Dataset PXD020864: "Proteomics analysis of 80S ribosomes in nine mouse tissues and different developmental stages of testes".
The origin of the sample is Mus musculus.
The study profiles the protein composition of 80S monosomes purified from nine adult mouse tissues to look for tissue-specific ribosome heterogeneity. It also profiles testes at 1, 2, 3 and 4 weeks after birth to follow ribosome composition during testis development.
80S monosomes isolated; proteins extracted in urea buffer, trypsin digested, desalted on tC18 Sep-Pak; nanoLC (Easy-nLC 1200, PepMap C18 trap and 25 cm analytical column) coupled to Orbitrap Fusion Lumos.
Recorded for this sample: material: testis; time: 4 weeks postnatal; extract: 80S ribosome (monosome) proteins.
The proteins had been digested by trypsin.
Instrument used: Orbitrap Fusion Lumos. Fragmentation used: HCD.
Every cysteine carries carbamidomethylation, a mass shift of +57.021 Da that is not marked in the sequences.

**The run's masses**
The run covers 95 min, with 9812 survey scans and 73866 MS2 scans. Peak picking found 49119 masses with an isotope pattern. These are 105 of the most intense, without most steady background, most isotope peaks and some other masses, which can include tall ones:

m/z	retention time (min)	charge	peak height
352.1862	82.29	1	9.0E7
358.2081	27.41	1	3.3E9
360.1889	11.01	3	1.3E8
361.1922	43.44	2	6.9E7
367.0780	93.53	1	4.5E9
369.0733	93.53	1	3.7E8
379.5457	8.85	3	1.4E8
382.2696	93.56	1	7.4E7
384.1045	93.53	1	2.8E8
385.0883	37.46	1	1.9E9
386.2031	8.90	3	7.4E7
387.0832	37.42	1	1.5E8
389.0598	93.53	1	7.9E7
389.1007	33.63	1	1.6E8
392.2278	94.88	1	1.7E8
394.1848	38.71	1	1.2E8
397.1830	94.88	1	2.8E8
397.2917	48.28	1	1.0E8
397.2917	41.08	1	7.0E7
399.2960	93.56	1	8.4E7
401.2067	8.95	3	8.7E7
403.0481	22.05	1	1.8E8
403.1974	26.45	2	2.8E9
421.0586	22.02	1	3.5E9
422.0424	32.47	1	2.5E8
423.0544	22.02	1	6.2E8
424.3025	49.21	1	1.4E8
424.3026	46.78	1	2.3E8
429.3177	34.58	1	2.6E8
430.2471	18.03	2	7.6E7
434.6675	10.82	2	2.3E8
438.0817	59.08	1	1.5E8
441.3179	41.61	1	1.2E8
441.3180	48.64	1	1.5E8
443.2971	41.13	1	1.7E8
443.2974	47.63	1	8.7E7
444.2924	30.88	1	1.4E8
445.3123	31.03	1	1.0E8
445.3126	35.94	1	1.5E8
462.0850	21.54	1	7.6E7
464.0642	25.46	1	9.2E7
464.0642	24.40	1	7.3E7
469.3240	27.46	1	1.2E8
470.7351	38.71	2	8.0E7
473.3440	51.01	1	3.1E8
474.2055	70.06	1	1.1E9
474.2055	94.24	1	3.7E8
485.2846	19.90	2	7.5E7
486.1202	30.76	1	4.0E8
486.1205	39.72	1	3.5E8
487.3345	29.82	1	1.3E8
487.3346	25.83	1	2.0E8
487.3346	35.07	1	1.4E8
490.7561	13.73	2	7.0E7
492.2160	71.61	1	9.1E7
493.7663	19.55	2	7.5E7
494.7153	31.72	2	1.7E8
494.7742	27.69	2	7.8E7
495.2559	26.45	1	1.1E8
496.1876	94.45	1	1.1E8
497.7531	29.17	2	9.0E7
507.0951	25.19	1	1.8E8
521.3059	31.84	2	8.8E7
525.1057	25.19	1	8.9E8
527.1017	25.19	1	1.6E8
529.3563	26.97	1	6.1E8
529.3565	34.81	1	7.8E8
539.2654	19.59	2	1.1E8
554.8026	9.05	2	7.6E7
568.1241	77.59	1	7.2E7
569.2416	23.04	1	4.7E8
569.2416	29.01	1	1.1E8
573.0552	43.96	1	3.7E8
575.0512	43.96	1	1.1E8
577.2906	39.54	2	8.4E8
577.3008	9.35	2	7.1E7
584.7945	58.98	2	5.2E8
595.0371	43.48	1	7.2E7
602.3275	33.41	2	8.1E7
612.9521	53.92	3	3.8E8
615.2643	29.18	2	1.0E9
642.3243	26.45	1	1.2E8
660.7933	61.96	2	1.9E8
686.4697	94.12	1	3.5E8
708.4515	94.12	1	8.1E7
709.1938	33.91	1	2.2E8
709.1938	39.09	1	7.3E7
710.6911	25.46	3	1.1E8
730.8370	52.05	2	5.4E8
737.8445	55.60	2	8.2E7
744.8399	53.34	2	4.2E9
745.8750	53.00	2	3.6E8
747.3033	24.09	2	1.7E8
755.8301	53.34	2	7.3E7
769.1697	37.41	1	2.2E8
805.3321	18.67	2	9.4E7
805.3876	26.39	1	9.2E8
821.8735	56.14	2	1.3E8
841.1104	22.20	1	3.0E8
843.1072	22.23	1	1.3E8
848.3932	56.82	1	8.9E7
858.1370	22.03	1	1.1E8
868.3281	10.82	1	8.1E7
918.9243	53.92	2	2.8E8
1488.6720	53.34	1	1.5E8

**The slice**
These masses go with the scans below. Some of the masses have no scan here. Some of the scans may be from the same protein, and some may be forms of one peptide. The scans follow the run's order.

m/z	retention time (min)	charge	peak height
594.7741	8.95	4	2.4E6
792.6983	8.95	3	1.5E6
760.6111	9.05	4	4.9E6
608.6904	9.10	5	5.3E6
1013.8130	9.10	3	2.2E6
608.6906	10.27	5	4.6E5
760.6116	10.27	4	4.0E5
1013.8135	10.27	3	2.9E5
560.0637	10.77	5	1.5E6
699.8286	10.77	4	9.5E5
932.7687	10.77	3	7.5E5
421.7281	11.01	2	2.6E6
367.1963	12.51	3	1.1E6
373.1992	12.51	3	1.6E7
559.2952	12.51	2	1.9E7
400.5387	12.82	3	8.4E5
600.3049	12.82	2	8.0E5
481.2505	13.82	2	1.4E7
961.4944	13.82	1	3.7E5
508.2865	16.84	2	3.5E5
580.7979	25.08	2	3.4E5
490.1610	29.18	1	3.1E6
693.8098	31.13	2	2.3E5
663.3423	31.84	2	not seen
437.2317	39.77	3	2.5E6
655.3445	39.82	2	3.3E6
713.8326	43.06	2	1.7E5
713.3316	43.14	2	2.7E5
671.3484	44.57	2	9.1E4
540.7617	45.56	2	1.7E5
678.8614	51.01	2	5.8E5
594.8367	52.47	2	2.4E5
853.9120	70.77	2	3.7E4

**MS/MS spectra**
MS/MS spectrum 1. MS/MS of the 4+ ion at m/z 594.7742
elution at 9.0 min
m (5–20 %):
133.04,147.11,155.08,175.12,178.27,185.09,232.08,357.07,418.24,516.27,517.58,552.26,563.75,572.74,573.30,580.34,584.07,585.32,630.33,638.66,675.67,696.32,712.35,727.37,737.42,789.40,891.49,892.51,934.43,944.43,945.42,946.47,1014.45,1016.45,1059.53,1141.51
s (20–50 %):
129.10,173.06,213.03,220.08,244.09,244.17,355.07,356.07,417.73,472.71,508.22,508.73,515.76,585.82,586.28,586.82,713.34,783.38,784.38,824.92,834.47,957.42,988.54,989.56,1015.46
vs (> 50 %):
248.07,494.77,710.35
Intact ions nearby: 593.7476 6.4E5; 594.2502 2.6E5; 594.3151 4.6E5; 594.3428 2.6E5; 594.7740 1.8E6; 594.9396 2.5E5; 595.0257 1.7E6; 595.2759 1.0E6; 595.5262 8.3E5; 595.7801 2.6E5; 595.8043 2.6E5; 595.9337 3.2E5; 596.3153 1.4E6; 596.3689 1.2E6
What it could be:
  SCSQAGHAGSSSSPSPGPPMKHPK (very strong)
From: Nuclear transition protein 2 (Tnp2, P11378)
Marked peaks: 129.10 [y1-H2O] | 133.04 [imm C(cam)] | 147.11 [y1] | 220.08 [a2] | 244.17 [y2] | 248.07 [b2] | 417.73 [y7²⁺] | 494.77 [y9²⁺] | 586.82 [y11²⁺] | 630.33 [y12²⁺] | 638.66 [y20³⁺] | 710.35 [y22³⁺] | 737.42 [y6] | 789.40 [y16²⁺] | 824.92 [y17²⁺] | 834.47 [y7] | 891.49 [y8] | 988.54 [y9]

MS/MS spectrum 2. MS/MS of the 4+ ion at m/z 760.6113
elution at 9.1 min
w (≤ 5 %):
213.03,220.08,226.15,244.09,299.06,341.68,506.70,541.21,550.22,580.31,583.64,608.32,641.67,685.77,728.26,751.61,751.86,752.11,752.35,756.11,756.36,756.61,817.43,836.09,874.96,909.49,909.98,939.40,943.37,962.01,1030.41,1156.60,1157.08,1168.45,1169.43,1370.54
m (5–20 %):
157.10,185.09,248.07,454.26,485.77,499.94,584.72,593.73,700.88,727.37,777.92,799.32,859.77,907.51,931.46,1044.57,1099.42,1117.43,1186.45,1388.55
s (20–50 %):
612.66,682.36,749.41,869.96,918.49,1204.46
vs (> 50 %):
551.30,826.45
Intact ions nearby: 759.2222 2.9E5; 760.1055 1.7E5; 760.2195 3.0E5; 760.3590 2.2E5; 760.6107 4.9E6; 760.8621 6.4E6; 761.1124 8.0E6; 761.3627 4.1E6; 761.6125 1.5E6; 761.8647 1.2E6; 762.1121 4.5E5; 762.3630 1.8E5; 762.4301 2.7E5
Against scan 1, this peptide measures about 663.35 Da heavier. Shared peaks include that scan's b2. Shifted by that mass, divided by the ion's charge: scan 1's y2 to 907.51 (y8 here), y7²⁺ to 749.41 (y13²⁺ here), y9²⁺ to 826.45 (y15²⁺ here), y11²⁺ to 918.49 (y17²⁺ here), y12²⁺ to 962.01 (y18²⁺ here).
What it could be:
  SCSQAGHAGSSSSPSPGPPMKHPKPSVHSR (very strong)
From: Nuclear transition protein 2 (Tnp2, P11378)
Marked peaks: 157.10 [int. SP-CO] | 185.09 [int. SP] | 220.08 [a2] | 226.15 [int. PK] | 248.07 [b2] | 341.68 [y6²⁺] | 454.26 [y8²⁺] | 499.94 [y13³⁺] | 506.70 [b11-H2O²⁺] | 550.22 [b12-H2O²⁺] | 551.30 [y15³⁺] | 580.31 [y16³⁺] | 593.73 [b13-H2O²⁺] | 608.32 [int. PGPPMK] | 612.66 [y17³⁺] | 641.67 [y18³⁺] | 682.36 [y6] | 685.77 [b15-H2O²⁺] | 700.88 [y12²⁺] | 749.41 [y13²⁺] | 756.11 [parent-H2O⁴⁺] | 756.36 [parent-NH3⁴⁺] | 756.61 [parent-NH3⁴⁺ isotope] | 777.92 [y14²⁺] | 799.32 [b8] | 817.43 [y15-H2O²⁺] | 826.45 [y15²⁺] | 836.09 [y25³⁺] | 859.77 [y26³⁺] | 869.96 [y16²⁺] | 907.51 [y8] | 909.98 [y17-NH3²⁺] | 918.49 [y17²⁺] | 931.46 [y28³⁺] | 943.37 [b10] | 962.01 [y18²⁺] | 1030.41 [b11] | 1044.57 [y9] | 1099.42 [b12-H2O] | 1117.43 [b12] | 1186.45 [b13-H2O] | 1204.46 [b13] | 1370.54 [b15-H2O] | 1388.55 [b15]

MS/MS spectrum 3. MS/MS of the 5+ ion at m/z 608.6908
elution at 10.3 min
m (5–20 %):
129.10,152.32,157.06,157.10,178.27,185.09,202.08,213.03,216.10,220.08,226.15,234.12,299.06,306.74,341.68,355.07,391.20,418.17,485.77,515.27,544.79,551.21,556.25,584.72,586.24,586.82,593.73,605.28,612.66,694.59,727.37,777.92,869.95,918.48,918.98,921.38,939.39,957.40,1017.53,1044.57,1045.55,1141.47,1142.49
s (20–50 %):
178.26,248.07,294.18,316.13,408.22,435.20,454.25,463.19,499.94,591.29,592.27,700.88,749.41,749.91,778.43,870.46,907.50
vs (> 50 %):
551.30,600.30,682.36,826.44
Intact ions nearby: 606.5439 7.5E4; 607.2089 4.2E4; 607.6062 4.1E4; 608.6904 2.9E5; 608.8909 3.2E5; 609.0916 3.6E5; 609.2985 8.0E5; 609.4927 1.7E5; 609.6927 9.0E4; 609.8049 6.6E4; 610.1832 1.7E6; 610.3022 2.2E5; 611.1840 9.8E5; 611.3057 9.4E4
The same neutral mass as scan 2, at another charge. The peaks in common include that scan's y13²⁺, y13³⁺, y14²⁺, y15²⁺, y15³⁺, y16²⁺, y17²⁺ and y17³⁺.
What it could be:
  SCSQAGHAGSSSSPSPGPPMKHPKPSVHSR (strong)
From: Nuclear transition protein 2 (Tnp2, P11378)
Marked peaks: 157.10 [int. SP-CO] | 185.09 [int. SP] | 216.10 [int. SQ] | 220.08 [a2] | 226.15 [int. PK] | 248.07 [b2] | 341.68 [y6²⁺] | 454.25 [y8²⁺] | 499.94 [y13³⁺] | 551.30 [y15³⁺] | 591.29 [y29⁵⁺] | 593.73 [b13-H2O²⁺] | 605.28 [parent-NH3⁵⁺] | 612.66 [y17³⁺] | 682.36 [y6] | 700.88 [y12²⁺] | 749.41 [y13²⁺] | 749.91 [y13²⁺ isotope] | 777.92 [y14²⁺] | 826.44 [y15²⁺] | 869.95 [y16²⁺] | 870.46 [y16²⁺ isotope] | 907.50 [y8] | 918.48 [y17²⁺] | 918.98 [y17²⁺ isotope] | 1044.57 [y9]

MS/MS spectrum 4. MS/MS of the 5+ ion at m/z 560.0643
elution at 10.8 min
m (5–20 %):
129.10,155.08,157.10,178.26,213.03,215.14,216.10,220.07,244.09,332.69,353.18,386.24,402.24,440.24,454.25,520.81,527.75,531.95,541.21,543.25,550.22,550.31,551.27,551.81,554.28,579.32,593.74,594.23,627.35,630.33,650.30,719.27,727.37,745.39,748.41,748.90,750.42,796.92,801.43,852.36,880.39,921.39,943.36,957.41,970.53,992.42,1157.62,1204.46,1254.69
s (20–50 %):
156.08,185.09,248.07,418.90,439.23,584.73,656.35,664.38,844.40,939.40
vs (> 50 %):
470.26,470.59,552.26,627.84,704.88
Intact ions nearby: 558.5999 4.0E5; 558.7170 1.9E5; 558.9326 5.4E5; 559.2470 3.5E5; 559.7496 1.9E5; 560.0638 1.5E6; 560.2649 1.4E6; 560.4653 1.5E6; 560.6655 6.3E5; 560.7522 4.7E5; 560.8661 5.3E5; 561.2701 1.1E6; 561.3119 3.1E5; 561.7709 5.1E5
Against scan 2, the neutral mass is about 243.13 Da lighter. The peaks in common include scan 2's b2, b10 and b13. Shifted by that mass, divided by the ion's charge: that scan's y6 to 439.23 (y4 here), y8 to 664.38 (y6 here), y8²⁺ to 332.69 (y6²⁺ here), y9 to 801.43 (y7 here), y12²⁺ to 579.32 (y10²⁺ here).
What it could be:
  SCSQAGHAGSSSSPSPGPPMKHPKPSVH (strong)
From: Nuclear transition protein 2 (Tnp2, P11378)
Marked peaks: 155.08 [int. PG] | 156.08 [y1] | 157.10 [int. SP-CO] | 185.09 [int. SP] | 216.10 [int. SQ] | 220.07 [a2] | 248.07 [b2] | 332.69 [y6²⁺] | 418.90 [y11³⁺] | 439.23 [y4] | 454.25 [int. PPMK] | 470.26 [y13³⁺] | 470.59 [y13³⁺ isotope] | 550.22 [b12-H2O²⁺] | 579.32 [y10²⁺] | 593.74 [b13-H2O²⁺] | 594.23 [b13-NH3²⁺] | 627.84 [y11²⁺] | 656.35 [y12²⁺] | 664.38 [y6] | 704.88 [y13²⁺] | 748.41 [y14²⁺] | 796.92 [y15²⁺] | 801.43 [y7] | 943.36 [b10] | 1157.62 [y10] | 1204.46 [b13] | 1254.69 [y11]

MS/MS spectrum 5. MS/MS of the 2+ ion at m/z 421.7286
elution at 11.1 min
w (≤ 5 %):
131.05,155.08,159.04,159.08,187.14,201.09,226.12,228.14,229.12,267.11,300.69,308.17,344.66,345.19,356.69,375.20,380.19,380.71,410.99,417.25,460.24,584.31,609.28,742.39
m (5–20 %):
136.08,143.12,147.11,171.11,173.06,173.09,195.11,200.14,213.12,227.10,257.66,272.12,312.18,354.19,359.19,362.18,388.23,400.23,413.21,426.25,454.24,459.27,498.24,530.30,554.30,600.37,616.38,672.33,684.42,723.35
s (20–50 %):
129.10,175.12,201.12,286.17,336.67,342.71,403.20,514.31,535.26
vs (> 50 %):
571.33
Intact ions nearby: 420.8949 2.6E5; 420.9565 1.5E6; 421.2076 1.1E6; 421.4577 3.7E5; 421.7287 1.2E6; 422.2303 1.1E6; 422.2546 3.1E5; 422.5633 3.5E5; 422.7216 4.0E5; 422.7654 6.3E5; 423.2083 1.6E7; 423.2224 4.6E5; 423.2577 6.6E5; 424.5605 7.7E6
What it could be:
  [Carbamyl]-DIGPNKR (strong)
From: Heat shock-related 70 kDa protein 2 (Hspa2, P17156)
Marked peaks: 131.05 [a1] | 143.12 [int. IG-CO] | 155.08 [int. GP] | 159.04 [b1] | 171.11 [int. IG] | 175.12 [y1] | 257.66 [y4²⁺] | 272.12 [b2] | 286.17 [y5²⁺] | 342.71 [y6²⁺] | 413.21 [parent-NH3²⁺] | 417.25 [y3] | 514.31 [y4] | 554.30 [y5-NH3] | 571.33 [y5] | 684.42 [y6]

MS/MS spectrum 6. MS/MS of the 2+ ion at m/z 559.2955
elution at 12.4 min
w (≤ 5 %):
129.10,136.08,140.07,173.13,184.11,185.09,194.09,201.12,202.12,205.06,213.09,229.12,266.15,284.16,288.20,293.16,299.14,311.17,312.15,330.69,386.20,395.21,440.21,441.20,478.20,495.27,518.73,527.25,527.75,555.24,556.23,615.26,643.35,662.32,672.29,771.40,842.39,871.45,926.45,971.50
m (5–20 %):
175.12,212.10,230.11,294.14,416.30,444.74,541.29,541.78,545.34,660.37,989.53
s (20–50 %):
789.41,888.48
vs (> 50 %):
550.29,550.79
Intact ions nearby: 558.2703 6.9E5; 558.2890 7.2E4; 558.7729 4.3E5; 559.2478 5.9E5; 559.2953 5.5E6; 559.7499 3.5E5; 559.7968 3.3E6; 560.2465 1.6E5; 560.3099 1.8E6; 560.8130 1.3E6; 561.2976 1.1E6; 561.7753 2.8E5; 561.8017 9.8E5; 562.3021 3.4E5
What it could be:
  QTVEDEKLR (very strong)
From: Heat shock-related 70 kDa protein 2 (Hspa2, P17156)
Marked peaks: 173.13 [int. TV-CO] | 175.12 [y1] | 201.12 [int. TV] | 202.12 [a2] | 212.10 [b2-H2O] | 213.09 [b2-NH3] | 229.12 [int. VE] | 230.11 [b2] | 288.20 [y2] | 311.17 [b3-H2O] | 312.15 [b3-NH3] | 330.69 [y5²⁺] | 386.20 [y6-H2O²⁺] | 395.21 [y6²⁺] | 416.30 [y3] | 440.21 [b4-H2O] | 441.20 [b4-NH3] | 444.74 [y7²⁺] | 495.27 [y8²⁺] | 545.34 [y4] | 550.29 [parent-H2O²⁺] | 550.79 [parent-NH3²⁺] | 555.24 [b5-H2O] | 556.23 [b5-NH3] | 643.35 [y5-NH3] | 660.37 [y5] | 771.40 [y6-H2O] | 789.41 [y6] | 871.45 [y7-NH3] | 888.48 [y7] | 926.45 [b8-NH3] | 989.53 [y8]
Probable co-eluting peptide: M[Oxidation]GAGLGHGMDR (2+, m/z 559.25): 205.06 [b2] | 478.20 [y4] | 615.26 [y5] | 672.29 [y6] | 842.39 [y8]

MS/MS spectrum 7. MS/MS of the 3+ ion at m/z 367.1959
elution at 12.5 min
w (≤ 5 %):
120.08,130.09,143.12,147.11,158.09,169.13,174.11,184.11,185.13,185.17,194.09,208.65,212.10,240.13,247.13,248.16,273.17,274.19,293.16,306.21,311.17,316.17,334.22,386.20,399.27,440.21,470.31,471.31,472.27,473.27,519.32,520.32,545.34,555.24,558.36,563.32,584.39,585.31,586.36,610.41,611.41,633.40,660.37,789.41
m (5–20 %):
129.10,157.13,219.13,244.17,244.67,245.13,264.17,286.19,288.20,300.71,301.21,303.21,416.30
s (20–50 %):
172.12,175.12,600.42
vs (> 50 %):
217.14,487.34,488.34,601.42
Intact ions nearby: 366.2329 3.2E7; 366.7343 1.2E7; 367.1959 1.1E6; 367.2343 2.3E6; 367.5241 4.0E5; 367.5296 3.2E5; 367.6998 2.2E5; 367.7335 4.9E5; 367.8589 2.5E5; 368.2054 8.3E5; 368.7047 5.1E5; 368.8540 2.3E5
Against scan 6, this peptide measures about 18.01 Da lighter. The peaks in common include that scan's y1, y2, y3, y4, y5 and y6. Moved by the same mass: scan 6's b2 to 212.10.
What it could be:
  QT[Dehydrated]VEDEKLR (strong)
From: Heat shock-related 70 kDa protein 2 (Hspa2, P17156)
Marked peaks: 158.09 [y1-NH3] | 175.12 [y1] | 184.11 [a2] | 194.09 [b2-H2O] | 208.65 [y3²⁺] | 212.10 [b2] | 264.17 [y4-H2O²⁺] | 273.17 [y4²⁺] | 288.20 [y2] | 293.16 [b3-H2O] | 311.17 [b3] | 386.20 [y6-H2O²⁺] | 399.27 [y3-NH3] | 416.30 [y3] | 440.21 [b4] | 545.34 [y4] | 555.24 [b5] | 660.37 [y5] | 789.41 [y6]

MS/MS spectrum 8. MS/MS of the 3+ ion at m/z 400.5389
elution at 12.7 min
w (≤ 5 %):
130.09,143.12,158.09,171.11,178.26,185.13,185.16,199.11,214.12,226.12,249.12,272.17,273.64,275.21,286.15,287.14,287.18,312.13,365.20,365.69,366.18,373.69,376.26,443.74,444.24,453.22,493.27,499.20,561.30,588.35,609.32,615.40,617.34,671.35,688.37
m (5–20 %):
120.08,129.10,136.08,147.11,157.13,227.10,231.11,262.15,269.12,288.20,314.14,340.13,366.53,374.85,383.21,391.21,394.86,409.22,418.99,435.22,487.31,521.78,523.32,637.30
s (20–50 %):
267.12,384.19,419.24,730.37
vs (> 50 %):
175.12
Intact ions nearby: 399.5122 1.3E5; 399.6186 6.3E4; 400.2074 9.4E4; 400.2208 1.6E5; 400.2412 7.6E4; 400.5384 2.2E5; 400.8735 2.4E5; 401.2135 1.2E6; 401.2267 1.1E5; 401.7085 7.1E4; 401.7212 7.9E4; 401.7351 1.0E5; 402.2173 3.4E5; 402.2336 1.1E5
What it could be:
  [Carbamyl]-NGVRPSHFSR (strong)
From: Small ribosomal subunit protein eS19 (Rps19, Q9CZX8)
Marked peaks: 120.08 [imm F] | 158.09 [y1-NH3] | 175.12 [y1] | 262.15 [y2] | 273.64 [y4²⁺] | 286.15 [a3] | 314.14 [b3] | 365.69 [y6²⁺] | 391.21 [y3-H2O] | 394.86 [parent-NH3³⁺] | 409.22 [y3] | 435.22 [y7-NH3²⁺] | 443.74 [y7²⁺] | 444.24 [y7²⁺ isotope] | 453.22 [b4-NH3] | 493.27 [y8²⁺] | 521.78 [y9²⁺] | 637.30 [b6-NH3] | 730.37 [y6]

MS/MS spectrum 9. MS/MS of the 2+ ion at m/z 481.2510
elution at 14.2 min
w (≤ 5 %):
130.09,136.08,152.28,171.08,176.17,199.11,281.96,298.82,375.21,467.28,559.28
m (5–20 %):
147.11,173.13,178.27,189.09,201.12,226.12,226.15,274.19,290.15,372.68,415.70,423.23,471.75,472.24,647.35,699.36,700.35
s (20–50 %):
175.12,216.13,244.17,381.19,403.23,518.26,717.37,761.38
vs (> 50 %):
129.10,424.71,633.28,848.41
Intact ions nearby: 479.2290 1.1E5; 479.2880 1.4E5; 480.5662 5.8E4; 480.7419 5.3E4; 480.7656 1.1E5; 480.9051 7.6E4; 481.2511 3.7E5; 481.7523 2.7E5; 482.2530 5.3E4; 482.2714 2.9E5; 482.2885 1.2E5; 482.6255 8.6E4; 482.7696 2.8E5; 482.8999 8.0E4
What it could be:
  LSKDDIDR (very strong)
From: Heat shock-related 70 kDa protein 2 (Hspa2, P17156)
Marked peaks: 173.13 [a2] | 175.12 [y1] | 201.12 [b2] | 216.13 [int. SK] | 290.15 [y2] | 372.68 [y6-NH3²⁺] | 381.19 [y6²⁺] | 403.23 [y3] | 415.70 [y7-H2O²⁺] | 424.71 [y7²⁺] | 472.24 [parent-H2O²⁺] | 518.26 [y4] | 559.28 [b5] | 633.28 [y5] | 761.38 [y6] | 848.41 [y7]

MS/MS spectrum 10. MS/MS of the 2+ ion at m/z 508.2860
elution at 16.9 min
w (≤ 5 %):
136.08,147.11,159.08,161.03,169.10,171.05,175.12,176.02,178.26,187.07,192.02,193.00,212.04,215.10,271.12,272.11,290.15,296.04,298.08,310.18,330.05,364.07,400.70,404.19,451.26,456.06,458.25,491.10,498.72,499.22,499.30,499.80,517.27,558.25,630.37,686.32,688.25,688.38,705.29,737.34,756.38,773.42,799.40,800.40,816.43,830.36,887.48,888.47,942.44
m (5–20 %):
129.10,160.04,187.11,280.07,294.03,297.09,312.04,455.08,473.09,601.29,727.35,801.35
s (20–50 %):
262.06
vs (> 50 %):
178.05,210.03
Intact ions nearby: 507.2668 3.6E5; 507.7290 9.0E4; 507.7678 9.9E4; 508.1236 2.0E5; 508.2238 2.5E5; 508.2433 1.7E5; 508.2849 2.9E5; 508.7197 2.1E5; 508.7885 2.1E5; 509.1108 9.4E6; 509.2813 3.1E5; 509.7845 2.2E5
What it could be:
  KAQGWQGLK (strong)
From: Peptidyl-prolyl cis-trans isomerase D (Ppid, Q9CR16)
Marked peaks: 129.10 [y1-H2O] | 147.11 [y1] | 688.38 [y6] | 756.38 [b7] | 816.43 [y7] | 887.48 [y8]

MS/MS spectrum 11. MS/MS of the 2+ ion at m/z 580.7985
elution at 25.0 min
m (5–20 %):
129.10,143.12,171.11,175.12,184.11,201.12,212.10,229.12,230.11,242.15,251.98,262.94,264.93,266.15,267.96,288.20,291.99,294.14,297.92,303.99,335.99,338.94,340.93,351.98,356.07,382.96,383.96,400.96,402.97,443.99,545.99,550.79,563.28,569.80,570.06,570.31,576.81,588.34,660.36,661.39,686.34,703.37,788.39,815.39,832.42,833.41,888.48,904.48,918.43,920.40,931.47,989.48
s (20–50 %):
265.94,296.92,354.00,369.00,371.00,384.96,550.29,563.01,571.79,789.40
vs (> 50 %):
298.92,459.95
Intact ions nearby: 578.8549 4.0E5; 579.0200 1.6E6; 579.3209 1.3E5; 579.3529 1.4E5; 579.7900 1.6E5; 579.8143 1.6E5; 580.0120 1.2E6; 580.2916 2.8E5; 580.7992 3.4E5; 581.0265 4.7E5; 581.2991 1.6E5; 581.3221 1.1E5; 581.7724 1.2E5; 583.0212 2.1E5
What it could be:
  QTVEDEK[Carbamyl]LR (weak)
From: Heat shock-related 70 kDa protein 2 (Hspa2, P17156), if the peptide is right
Marked peaks: 175.12 [y1] | 212.10 [b2-H2O] | 230.11 [b2] | 288.20 [y2] | 571.79 [parent-H2O²⁺] | 588.34 [y4] | 686.34 [y5-NH3] | 703.37 [y5] | 815.39 [y6-NH3] | 832.42 [y6] | 931.47 [y7]

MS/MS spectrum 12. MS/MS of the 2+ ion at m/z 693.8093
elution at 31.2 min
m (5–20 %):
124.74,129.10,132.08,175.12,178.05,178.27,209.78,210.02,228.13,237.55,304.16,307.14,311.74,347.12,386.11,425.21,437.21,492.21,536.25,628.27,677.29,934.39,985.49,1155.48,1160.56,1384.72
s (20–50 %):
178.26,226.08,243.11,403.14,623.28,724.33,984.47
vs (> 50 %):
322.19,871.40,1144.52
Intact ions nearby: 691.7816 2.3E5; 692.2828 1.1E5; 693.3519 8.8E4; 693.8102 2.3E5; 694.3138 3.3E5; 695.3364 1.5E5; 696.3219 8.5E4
What it could be:
  NQCLFTSTQCK (very strong)
From: Zinc finger protein 346 (Znf346, Q9R0B7)
Marked peaks: 129.10 [y1-H2O] | 226.08 [b2-NH3] | 243.11 [b2] | 307.14 [y2] | 386.11 [b3-NH3] | 403.14 [b3] | 536.25 [y4] | 623.28 [y5] | 628.27 [y10-NH3²⁺] | 724.33 [y6] | 871.40 [y7] | 984.47 [y8] | 1144.52 [y9]

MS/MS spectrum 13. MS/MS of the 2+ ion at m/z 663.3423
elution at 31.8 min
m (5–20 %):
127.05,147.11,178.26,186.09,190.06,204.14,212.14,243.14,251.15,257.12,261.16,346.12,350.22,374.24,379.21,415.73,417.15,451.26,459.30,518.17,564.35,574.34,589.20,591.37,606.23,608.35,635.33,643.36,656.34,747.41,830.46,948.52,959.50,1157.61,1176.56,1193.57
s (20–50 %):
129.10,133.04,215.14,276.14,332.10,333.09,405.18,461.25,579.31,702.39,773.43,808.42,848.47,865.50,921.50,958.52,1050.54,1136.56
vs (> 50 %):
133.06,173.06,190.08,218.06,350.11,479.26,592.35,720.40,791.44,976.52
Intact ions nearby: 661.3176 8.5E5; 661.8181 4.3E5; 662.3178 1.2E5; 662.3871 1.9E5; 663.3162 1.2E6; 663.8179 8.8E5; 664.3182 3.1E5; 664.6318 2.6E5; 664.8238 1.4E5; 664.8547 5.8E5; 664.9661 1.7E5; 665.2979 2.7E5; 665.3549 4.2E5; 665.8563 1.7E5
What it could be:
  M[Oxidation]KEIAEAYLGGK (strong)
From: Heat shock-related 70 kDa protein 2 (Hspa2, P17156)
Marked peaks: 129.10 [y1-H2O] | 147.11 [y1] | 204.14 [y2] | 212.14 [b2-CH4SO] | 261.16 [y3] | 276.14 [b2] | 374.24 [y4] | 405.18 [b3] | 461.25 [y9²⁺] | 608.35 [y6] | 808.42 [y8] | 921.50 [y9] | 1050.54 [y10]

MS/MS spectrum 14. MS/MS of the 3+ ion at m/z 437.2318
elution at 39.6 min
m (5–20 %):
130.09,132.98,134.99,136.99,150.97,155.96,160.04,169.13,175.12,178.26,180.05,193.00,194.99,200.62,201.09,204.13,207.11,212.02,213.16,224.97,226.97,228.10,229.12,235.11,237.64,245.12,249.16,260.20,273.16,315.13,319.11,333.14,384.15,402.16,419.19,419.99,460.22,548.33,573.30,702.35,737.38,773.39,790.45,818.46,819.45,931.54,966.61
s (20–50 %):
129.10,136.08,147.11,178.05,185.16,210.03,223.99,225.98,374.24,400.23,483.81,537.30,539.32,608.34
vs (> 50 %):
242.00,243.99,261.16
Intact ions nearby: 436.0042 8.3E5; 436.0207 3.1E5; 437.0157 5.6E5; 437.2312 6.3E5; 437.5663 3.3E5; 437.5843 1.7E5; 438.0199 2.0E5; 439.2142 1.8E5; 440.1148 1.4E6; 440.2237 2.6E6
Compared with scan 13, the neutral mass is about 16.00 Da lighter. Recurring here: scan 13's y1, y2, y3, y4 and y6.
What it could be:
  MKEIAEAYLGGK (very strong)
From: Heat shock-related 70 kDa protein 2 (Hspa2, P17156)
Marked peaks: 129.10 [y1-H2O] | 130.09 [y1-NH3] | 136.08 [imm Y] | 147.11 [y1] | 204.13 [y2] | 261.16 [y3] | 374.24 [y4] | 460.22 [b8-NH3²⁺] | 537.30 [y5] | 573.30 [b5] | 608.34 [y6] | 702.35 [b6] | 737.38 [y7] | 773.39 [b7]

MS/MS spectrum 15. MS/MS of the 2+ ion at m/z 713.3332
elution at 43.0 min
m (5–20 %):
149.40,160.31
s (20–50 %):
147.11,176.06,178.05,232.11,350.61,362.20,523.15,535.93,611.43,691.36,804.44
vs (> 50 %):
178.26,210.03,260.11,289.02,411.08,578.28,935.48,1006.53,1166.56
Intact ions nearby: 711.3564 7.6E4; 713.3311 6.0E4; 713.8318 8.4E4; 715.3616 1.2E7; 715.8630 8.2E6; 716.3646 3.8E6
What it could be:
  VCCAMLISESQK (very strong)
From: Zinc finger protein 346 (Znf346, Q9R0B7)
Marked peaks: 147.11 [y1] | 232.11 [a2] | 260.11 [b2] | 362.20 [y3] | 523.15 [int. CCAM] | 578.28 [y5] | 691.36 [y6] | 804.44 [y7] | 935.48 [y8] | 1006.53 [y9] | 1166.56 [y10]

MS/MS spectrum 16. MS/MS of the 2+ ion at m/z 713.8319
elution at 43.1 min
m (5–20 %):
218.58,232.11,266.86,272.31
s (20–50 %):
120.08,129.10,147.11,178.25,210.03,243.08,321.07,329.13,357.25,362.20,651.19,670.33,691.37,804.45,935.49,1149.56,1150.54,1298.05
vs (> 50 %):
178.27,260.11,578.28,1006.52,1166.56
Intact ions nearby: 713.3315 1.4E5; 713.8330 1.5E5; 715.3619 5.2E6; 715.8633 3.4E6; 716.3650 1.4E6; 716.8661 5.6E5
What it could be:
  VCCAMLISESQK via the M+1 peak (very strong)
From: Zinc finger protein 346 (Znf346, Q9R0B7)
Marked peaks: 129.10 [y1-H2O] | 147.11 [y1] | 232.11 [a2] | 260.11 [b2] | 321.07 [int. CC] | 362.20 [y3] | 578.28 [y5] | 691.37 [y6] | 804.45 [y7] | 935.49 [y8] | 1006.52 [y9] | 1166.56 [y10]

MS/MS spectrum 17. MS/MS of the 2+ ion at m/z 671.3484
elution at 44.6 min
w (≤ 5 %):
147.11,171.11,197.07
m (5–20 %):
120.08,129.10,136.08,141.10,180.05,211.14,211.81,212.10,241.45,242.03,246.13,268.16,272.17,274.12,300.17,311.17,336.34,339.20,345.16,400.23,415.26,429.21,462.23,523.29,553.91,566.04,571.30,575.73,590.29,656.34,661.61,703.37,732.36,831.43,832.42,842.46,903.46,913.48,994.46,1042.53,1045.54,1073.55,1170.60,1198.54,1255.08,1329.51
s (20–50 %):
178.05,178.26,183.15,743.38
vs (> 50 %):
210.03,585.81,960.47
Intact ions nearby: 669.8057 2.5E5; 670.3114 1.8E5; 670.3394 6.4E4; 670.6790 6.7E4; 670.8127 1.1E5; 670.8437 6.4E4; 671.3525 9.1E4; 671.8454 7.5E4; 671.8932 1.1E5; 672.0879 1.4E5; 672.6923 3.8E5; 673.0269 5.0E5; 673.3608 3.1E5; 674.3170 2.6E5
What it could be:
  LWEAVSGAQPAGR (strong)
From: Zinc finger protein 346 (Znf346, Q9R0B7)
Marked peaks: 272.17 [a2] | 300.17 [b2] | 400.23 [y4] | 429.21 [b3] | 656.34 [y7] | 743.38 [b7] | 842.46 [y9] | 913.48 [y10] | 1042.53 [y11]
Probable co-eluting peptide: VAPLGAELQESAR (2+, m/z 670.86): 171.11 [b2] | 268.16 [b3] | 590.29 [y5] | 703.37 [y6] | 832.42 [y7] | 960.47 [y9] | 1073.55 [y10]

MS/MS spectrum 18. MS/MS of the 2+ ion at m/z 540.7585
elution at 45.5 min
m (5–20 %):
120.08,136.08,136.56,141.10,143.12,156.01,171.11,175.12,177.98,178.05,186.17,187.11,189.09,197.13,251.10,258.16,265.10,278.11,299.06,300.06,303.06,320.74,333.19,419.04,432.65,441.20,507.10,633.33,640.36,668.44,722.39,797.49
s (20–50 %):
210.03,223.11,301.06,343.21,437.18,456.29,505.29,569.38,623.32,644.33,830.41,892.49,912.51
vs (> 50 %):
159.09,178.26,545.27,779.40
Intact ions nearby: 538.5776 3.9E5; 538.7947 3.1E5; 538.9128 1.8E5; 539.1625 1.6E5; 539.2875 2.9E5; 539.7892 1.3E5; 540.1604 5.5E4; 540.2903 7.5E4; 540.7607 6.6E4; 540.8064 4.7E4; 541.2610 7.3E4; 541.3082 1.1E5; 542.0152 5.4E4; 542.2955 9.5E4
What it could be:
  SYWVPDSAR (very strong)
From: Tubby-related protein 2 (Tulp2, P46686)
Marked peaks: 136.08 [imm Y] | 159.09 [imm W] | 175.12 [y1] | 223.11 [a2] | 251.10 [b2] | 333.19 [y3] | 437.18 [b3] | 545.27 [y5] | 644.33 [y6] | 830.41 [y7]

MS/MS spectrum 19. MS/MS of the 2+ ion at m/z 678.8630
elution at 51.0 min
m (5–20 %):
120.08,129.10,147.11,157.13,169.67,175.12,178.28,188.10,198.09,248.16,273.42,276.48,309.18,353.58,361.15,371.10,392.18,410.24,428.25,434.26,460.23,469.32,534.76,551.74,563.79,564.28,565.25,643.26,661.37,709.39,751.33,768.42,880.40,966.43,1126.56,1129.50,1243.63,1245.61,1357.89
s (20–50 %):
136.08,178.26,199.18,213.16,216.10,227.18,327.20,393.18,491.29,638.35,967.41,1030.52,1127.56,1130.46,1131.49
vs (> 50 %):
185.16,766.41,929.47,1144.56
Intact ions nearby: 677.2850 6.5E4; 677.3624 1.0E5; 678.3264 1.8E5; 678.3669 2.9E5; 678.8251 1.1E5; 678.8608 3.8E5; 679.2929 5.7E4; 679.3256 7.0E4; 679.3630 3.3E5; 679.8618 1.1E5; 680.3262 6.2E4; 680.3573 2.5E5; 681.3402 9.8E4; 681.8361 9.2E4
What it could be:
  IVNTYGAFGSVTK (very strong)
From: Lipase maturation factor 1 (Lmf1, Q3U3R4)
Marked peaks: 120.08 [imm F] | 129.10 [y1-H2O] | 136.08 [imm Y] | 147.11 [y1] | 185.16 [a2] | 188.10 [int. NT-CO] | 198.09 [int. NT-H2O] | 213.16 [b2] | 216.10 [int. NT] | 248.16 [y2] | 327.20 [b3] | 410.24 [b4-H2O] | 428.25 [b4] | 434.26 [y4] | 491.29 [y5] | 563.79 [y11-H2O²⁺] | 564.28 [y11-NH3²⁺] | 638.35 [y6] | 709.39 [y7] | 766.41 [y8] | 929.47 [y9] | 1030.52 [y10] | 1126.56 [y11-H2O] | 1144.56 [y11] | 1243.63 [y12]

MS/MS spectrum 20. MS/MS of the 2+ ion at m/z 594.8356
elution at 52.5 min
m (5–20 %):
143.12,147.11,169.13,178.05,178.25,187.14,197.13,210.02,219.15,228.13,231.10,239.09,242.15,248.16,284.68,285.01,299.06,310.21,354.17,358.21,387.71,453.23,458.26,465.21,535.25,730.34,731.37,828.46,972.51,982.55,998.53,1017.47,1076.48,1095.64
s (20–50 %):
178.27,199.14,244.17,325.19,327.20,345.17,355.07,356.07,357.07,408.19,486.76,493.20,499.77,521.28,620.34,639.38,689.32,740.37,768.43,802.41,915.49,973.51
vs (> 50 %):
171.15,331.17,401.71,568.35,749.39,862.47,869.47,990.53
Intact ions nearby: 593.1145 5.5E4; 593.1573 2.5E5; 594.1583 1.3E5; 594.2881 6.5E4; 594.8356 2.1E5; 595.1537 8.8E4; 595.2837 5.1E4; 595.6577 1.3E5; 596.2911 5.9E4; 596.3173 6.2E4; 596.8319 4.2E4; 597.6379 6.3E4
What it could be:
  VVQLEVLCTK (very strong)
From: 5'-nucleotidase (Nt5e, Q61503)
Marked peaks: 147.11 [y1] | 171.15 [a2] | 199.14 [b2] | 248.16 [y2] | 327.20 [b3] | 408.19 [y3] | 486.76 [y8-H2O²⁺] | 521.28 [y4] | 620.34 [y5] | 749.39 [y6] | 862.47 [y7] | 972.51 [y8-H2O] | 973.51 [y8-NH3] | 990.53 [y8]

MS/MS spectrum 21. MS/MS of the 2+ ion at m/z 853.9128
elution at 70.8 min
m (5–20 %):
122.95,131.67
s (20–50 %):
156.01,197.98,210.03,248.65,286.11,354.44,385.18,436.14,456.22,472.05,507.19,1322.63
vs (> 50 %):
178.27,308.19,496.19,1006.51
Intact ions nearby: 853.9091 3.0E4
What it could be:
  [Carbamyl]-NQVAMNPTNTIFDAK (weak)
From: Heat shock-related 70 kDa protein 2 (Hspa2, P17156), if the peptide is right
Marked peaks: 286.11 [b2] | 385.18 [b3] | 456.22 [b4] | 1006.51 [y9] | 1322.63 [y12]

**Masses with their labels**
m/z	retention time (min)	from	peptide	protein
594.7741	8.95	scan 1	SCSQAGHAGSSSSPSPGPPMKHPK	Tnp2
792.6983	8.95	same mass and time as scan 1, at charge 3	SCSQAGHAGSSSSPSPGPPMKHPK	Tnp2
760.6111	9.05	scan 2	SCSQAGHAGSSSSPSPGPPMKHPKPSVHSR	Tnp2
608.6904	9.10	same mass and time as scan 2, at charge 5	SCSQAGHAGSSSSPSPGPPMKHPKPSVHSR	Tnp2
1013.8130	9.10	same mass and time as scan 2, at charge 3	SCSQAGHAGSSSSPSPGPPMKHPKPSVHSR	Tnp2
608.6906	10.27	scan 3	SCSQAGHAGSSSSPSPGPPMKHPKPSVHSR	Tnp2
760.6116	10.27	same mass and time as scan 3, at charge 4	SCSQAGHAGSSSSPSPGPPMKHPKPSVHSR	Tnp2
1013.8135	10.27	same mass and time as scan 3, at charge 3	SCSQAGHAGSSSSPSPGPPMKHPKPSVHSR	Tnp2
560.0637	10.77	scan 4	SCSQAGHAGSSSSPSPGPPMKHPKPSVH	Tnp2
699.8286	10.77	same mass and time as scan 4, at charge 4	SCSQAGHAGSSSSPSPGPPMKHPKPSVH	Tnp2
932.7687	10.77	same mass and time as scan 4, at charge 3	SCSQAGHAGSSSSPSPGPPMKHPKPSVH	Tnp2
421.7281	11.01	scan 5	[Carbamyl]-DIGPNKR	Hspa2
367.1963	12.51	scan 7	QT[Dehydrated]VEDEKLR	Hspa2
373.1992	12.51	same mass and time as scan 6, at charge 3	QTVEDEKLR	Hspa2
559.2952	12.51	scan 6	QTVEDEKLR	Hspa2
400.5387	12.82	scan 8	[Carbamyl]-NGVRPSHFSR	Rps19
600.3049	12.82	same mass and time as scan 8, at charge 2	[Carbamyl]-NGVRPSHFSR	Rps19
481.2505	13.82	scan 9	LSKDDIDR	Hspa2
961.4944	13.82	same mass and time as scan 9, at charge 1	LSKDDIDR	Hspa2
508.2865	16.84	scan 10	KAQGWQGLK	Ppid
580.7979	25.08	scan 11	QTVEDEK[Carbamyl]LR (only a guess)	Hspa2, if the peptide is right
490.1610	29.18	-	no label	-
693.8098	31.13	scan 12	NQCLFTSTQCK	Znf346
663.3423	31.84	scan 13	M[Oxidation]KEIAEAYLGGK	Hspa2
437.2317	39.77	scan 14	MKEIAEAYLGGK	Hspa2
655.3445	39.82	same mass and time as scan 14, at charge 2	MKEIAEAYLGGK	Hspa2
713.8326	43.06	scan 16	VCCAMLISESQK via the M+1 peak	Znf346
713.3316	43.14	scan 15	VCCAMLISESQK	Znf346
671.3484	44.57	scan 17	LWEAVSGAQPAGR	Znf346
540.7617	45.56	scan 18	SYWVPDSAR	Tulp2
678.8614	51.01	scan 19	IVNTYGAFGSVTK	Lmf1
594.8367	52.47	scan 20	VVQLEVLCTK	Nt5e
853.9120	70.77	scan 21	[Carbamyl]-NQVAMNPTNTIFDAK (only a guess)	Hspa2, if the peptide is right

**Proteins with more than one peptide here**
- Scans 1, 2, 3 and 4: 3 peptides of Nuclear transition protein 2 (Tnp2, P11378). These scans cover residues 40-69 of its 117 residues.
- Scans 5, 6, 7, 9, 13 and 14: 4 peptides of Heat shock-related 70 kDa protein 2 (Hspa2, P17156). These scans cover residues 128-139, 255-261, 513-520 and 554-562 of its 633 residues. Scans 11 and 21 may belong here too.
- Scans 12, 15, 16 and 17: 3 peptides of Zinc finger protein 346 (Znf346, Q9R0B7). These scans cover residues 44-56 and 66-88 of its 294 residues.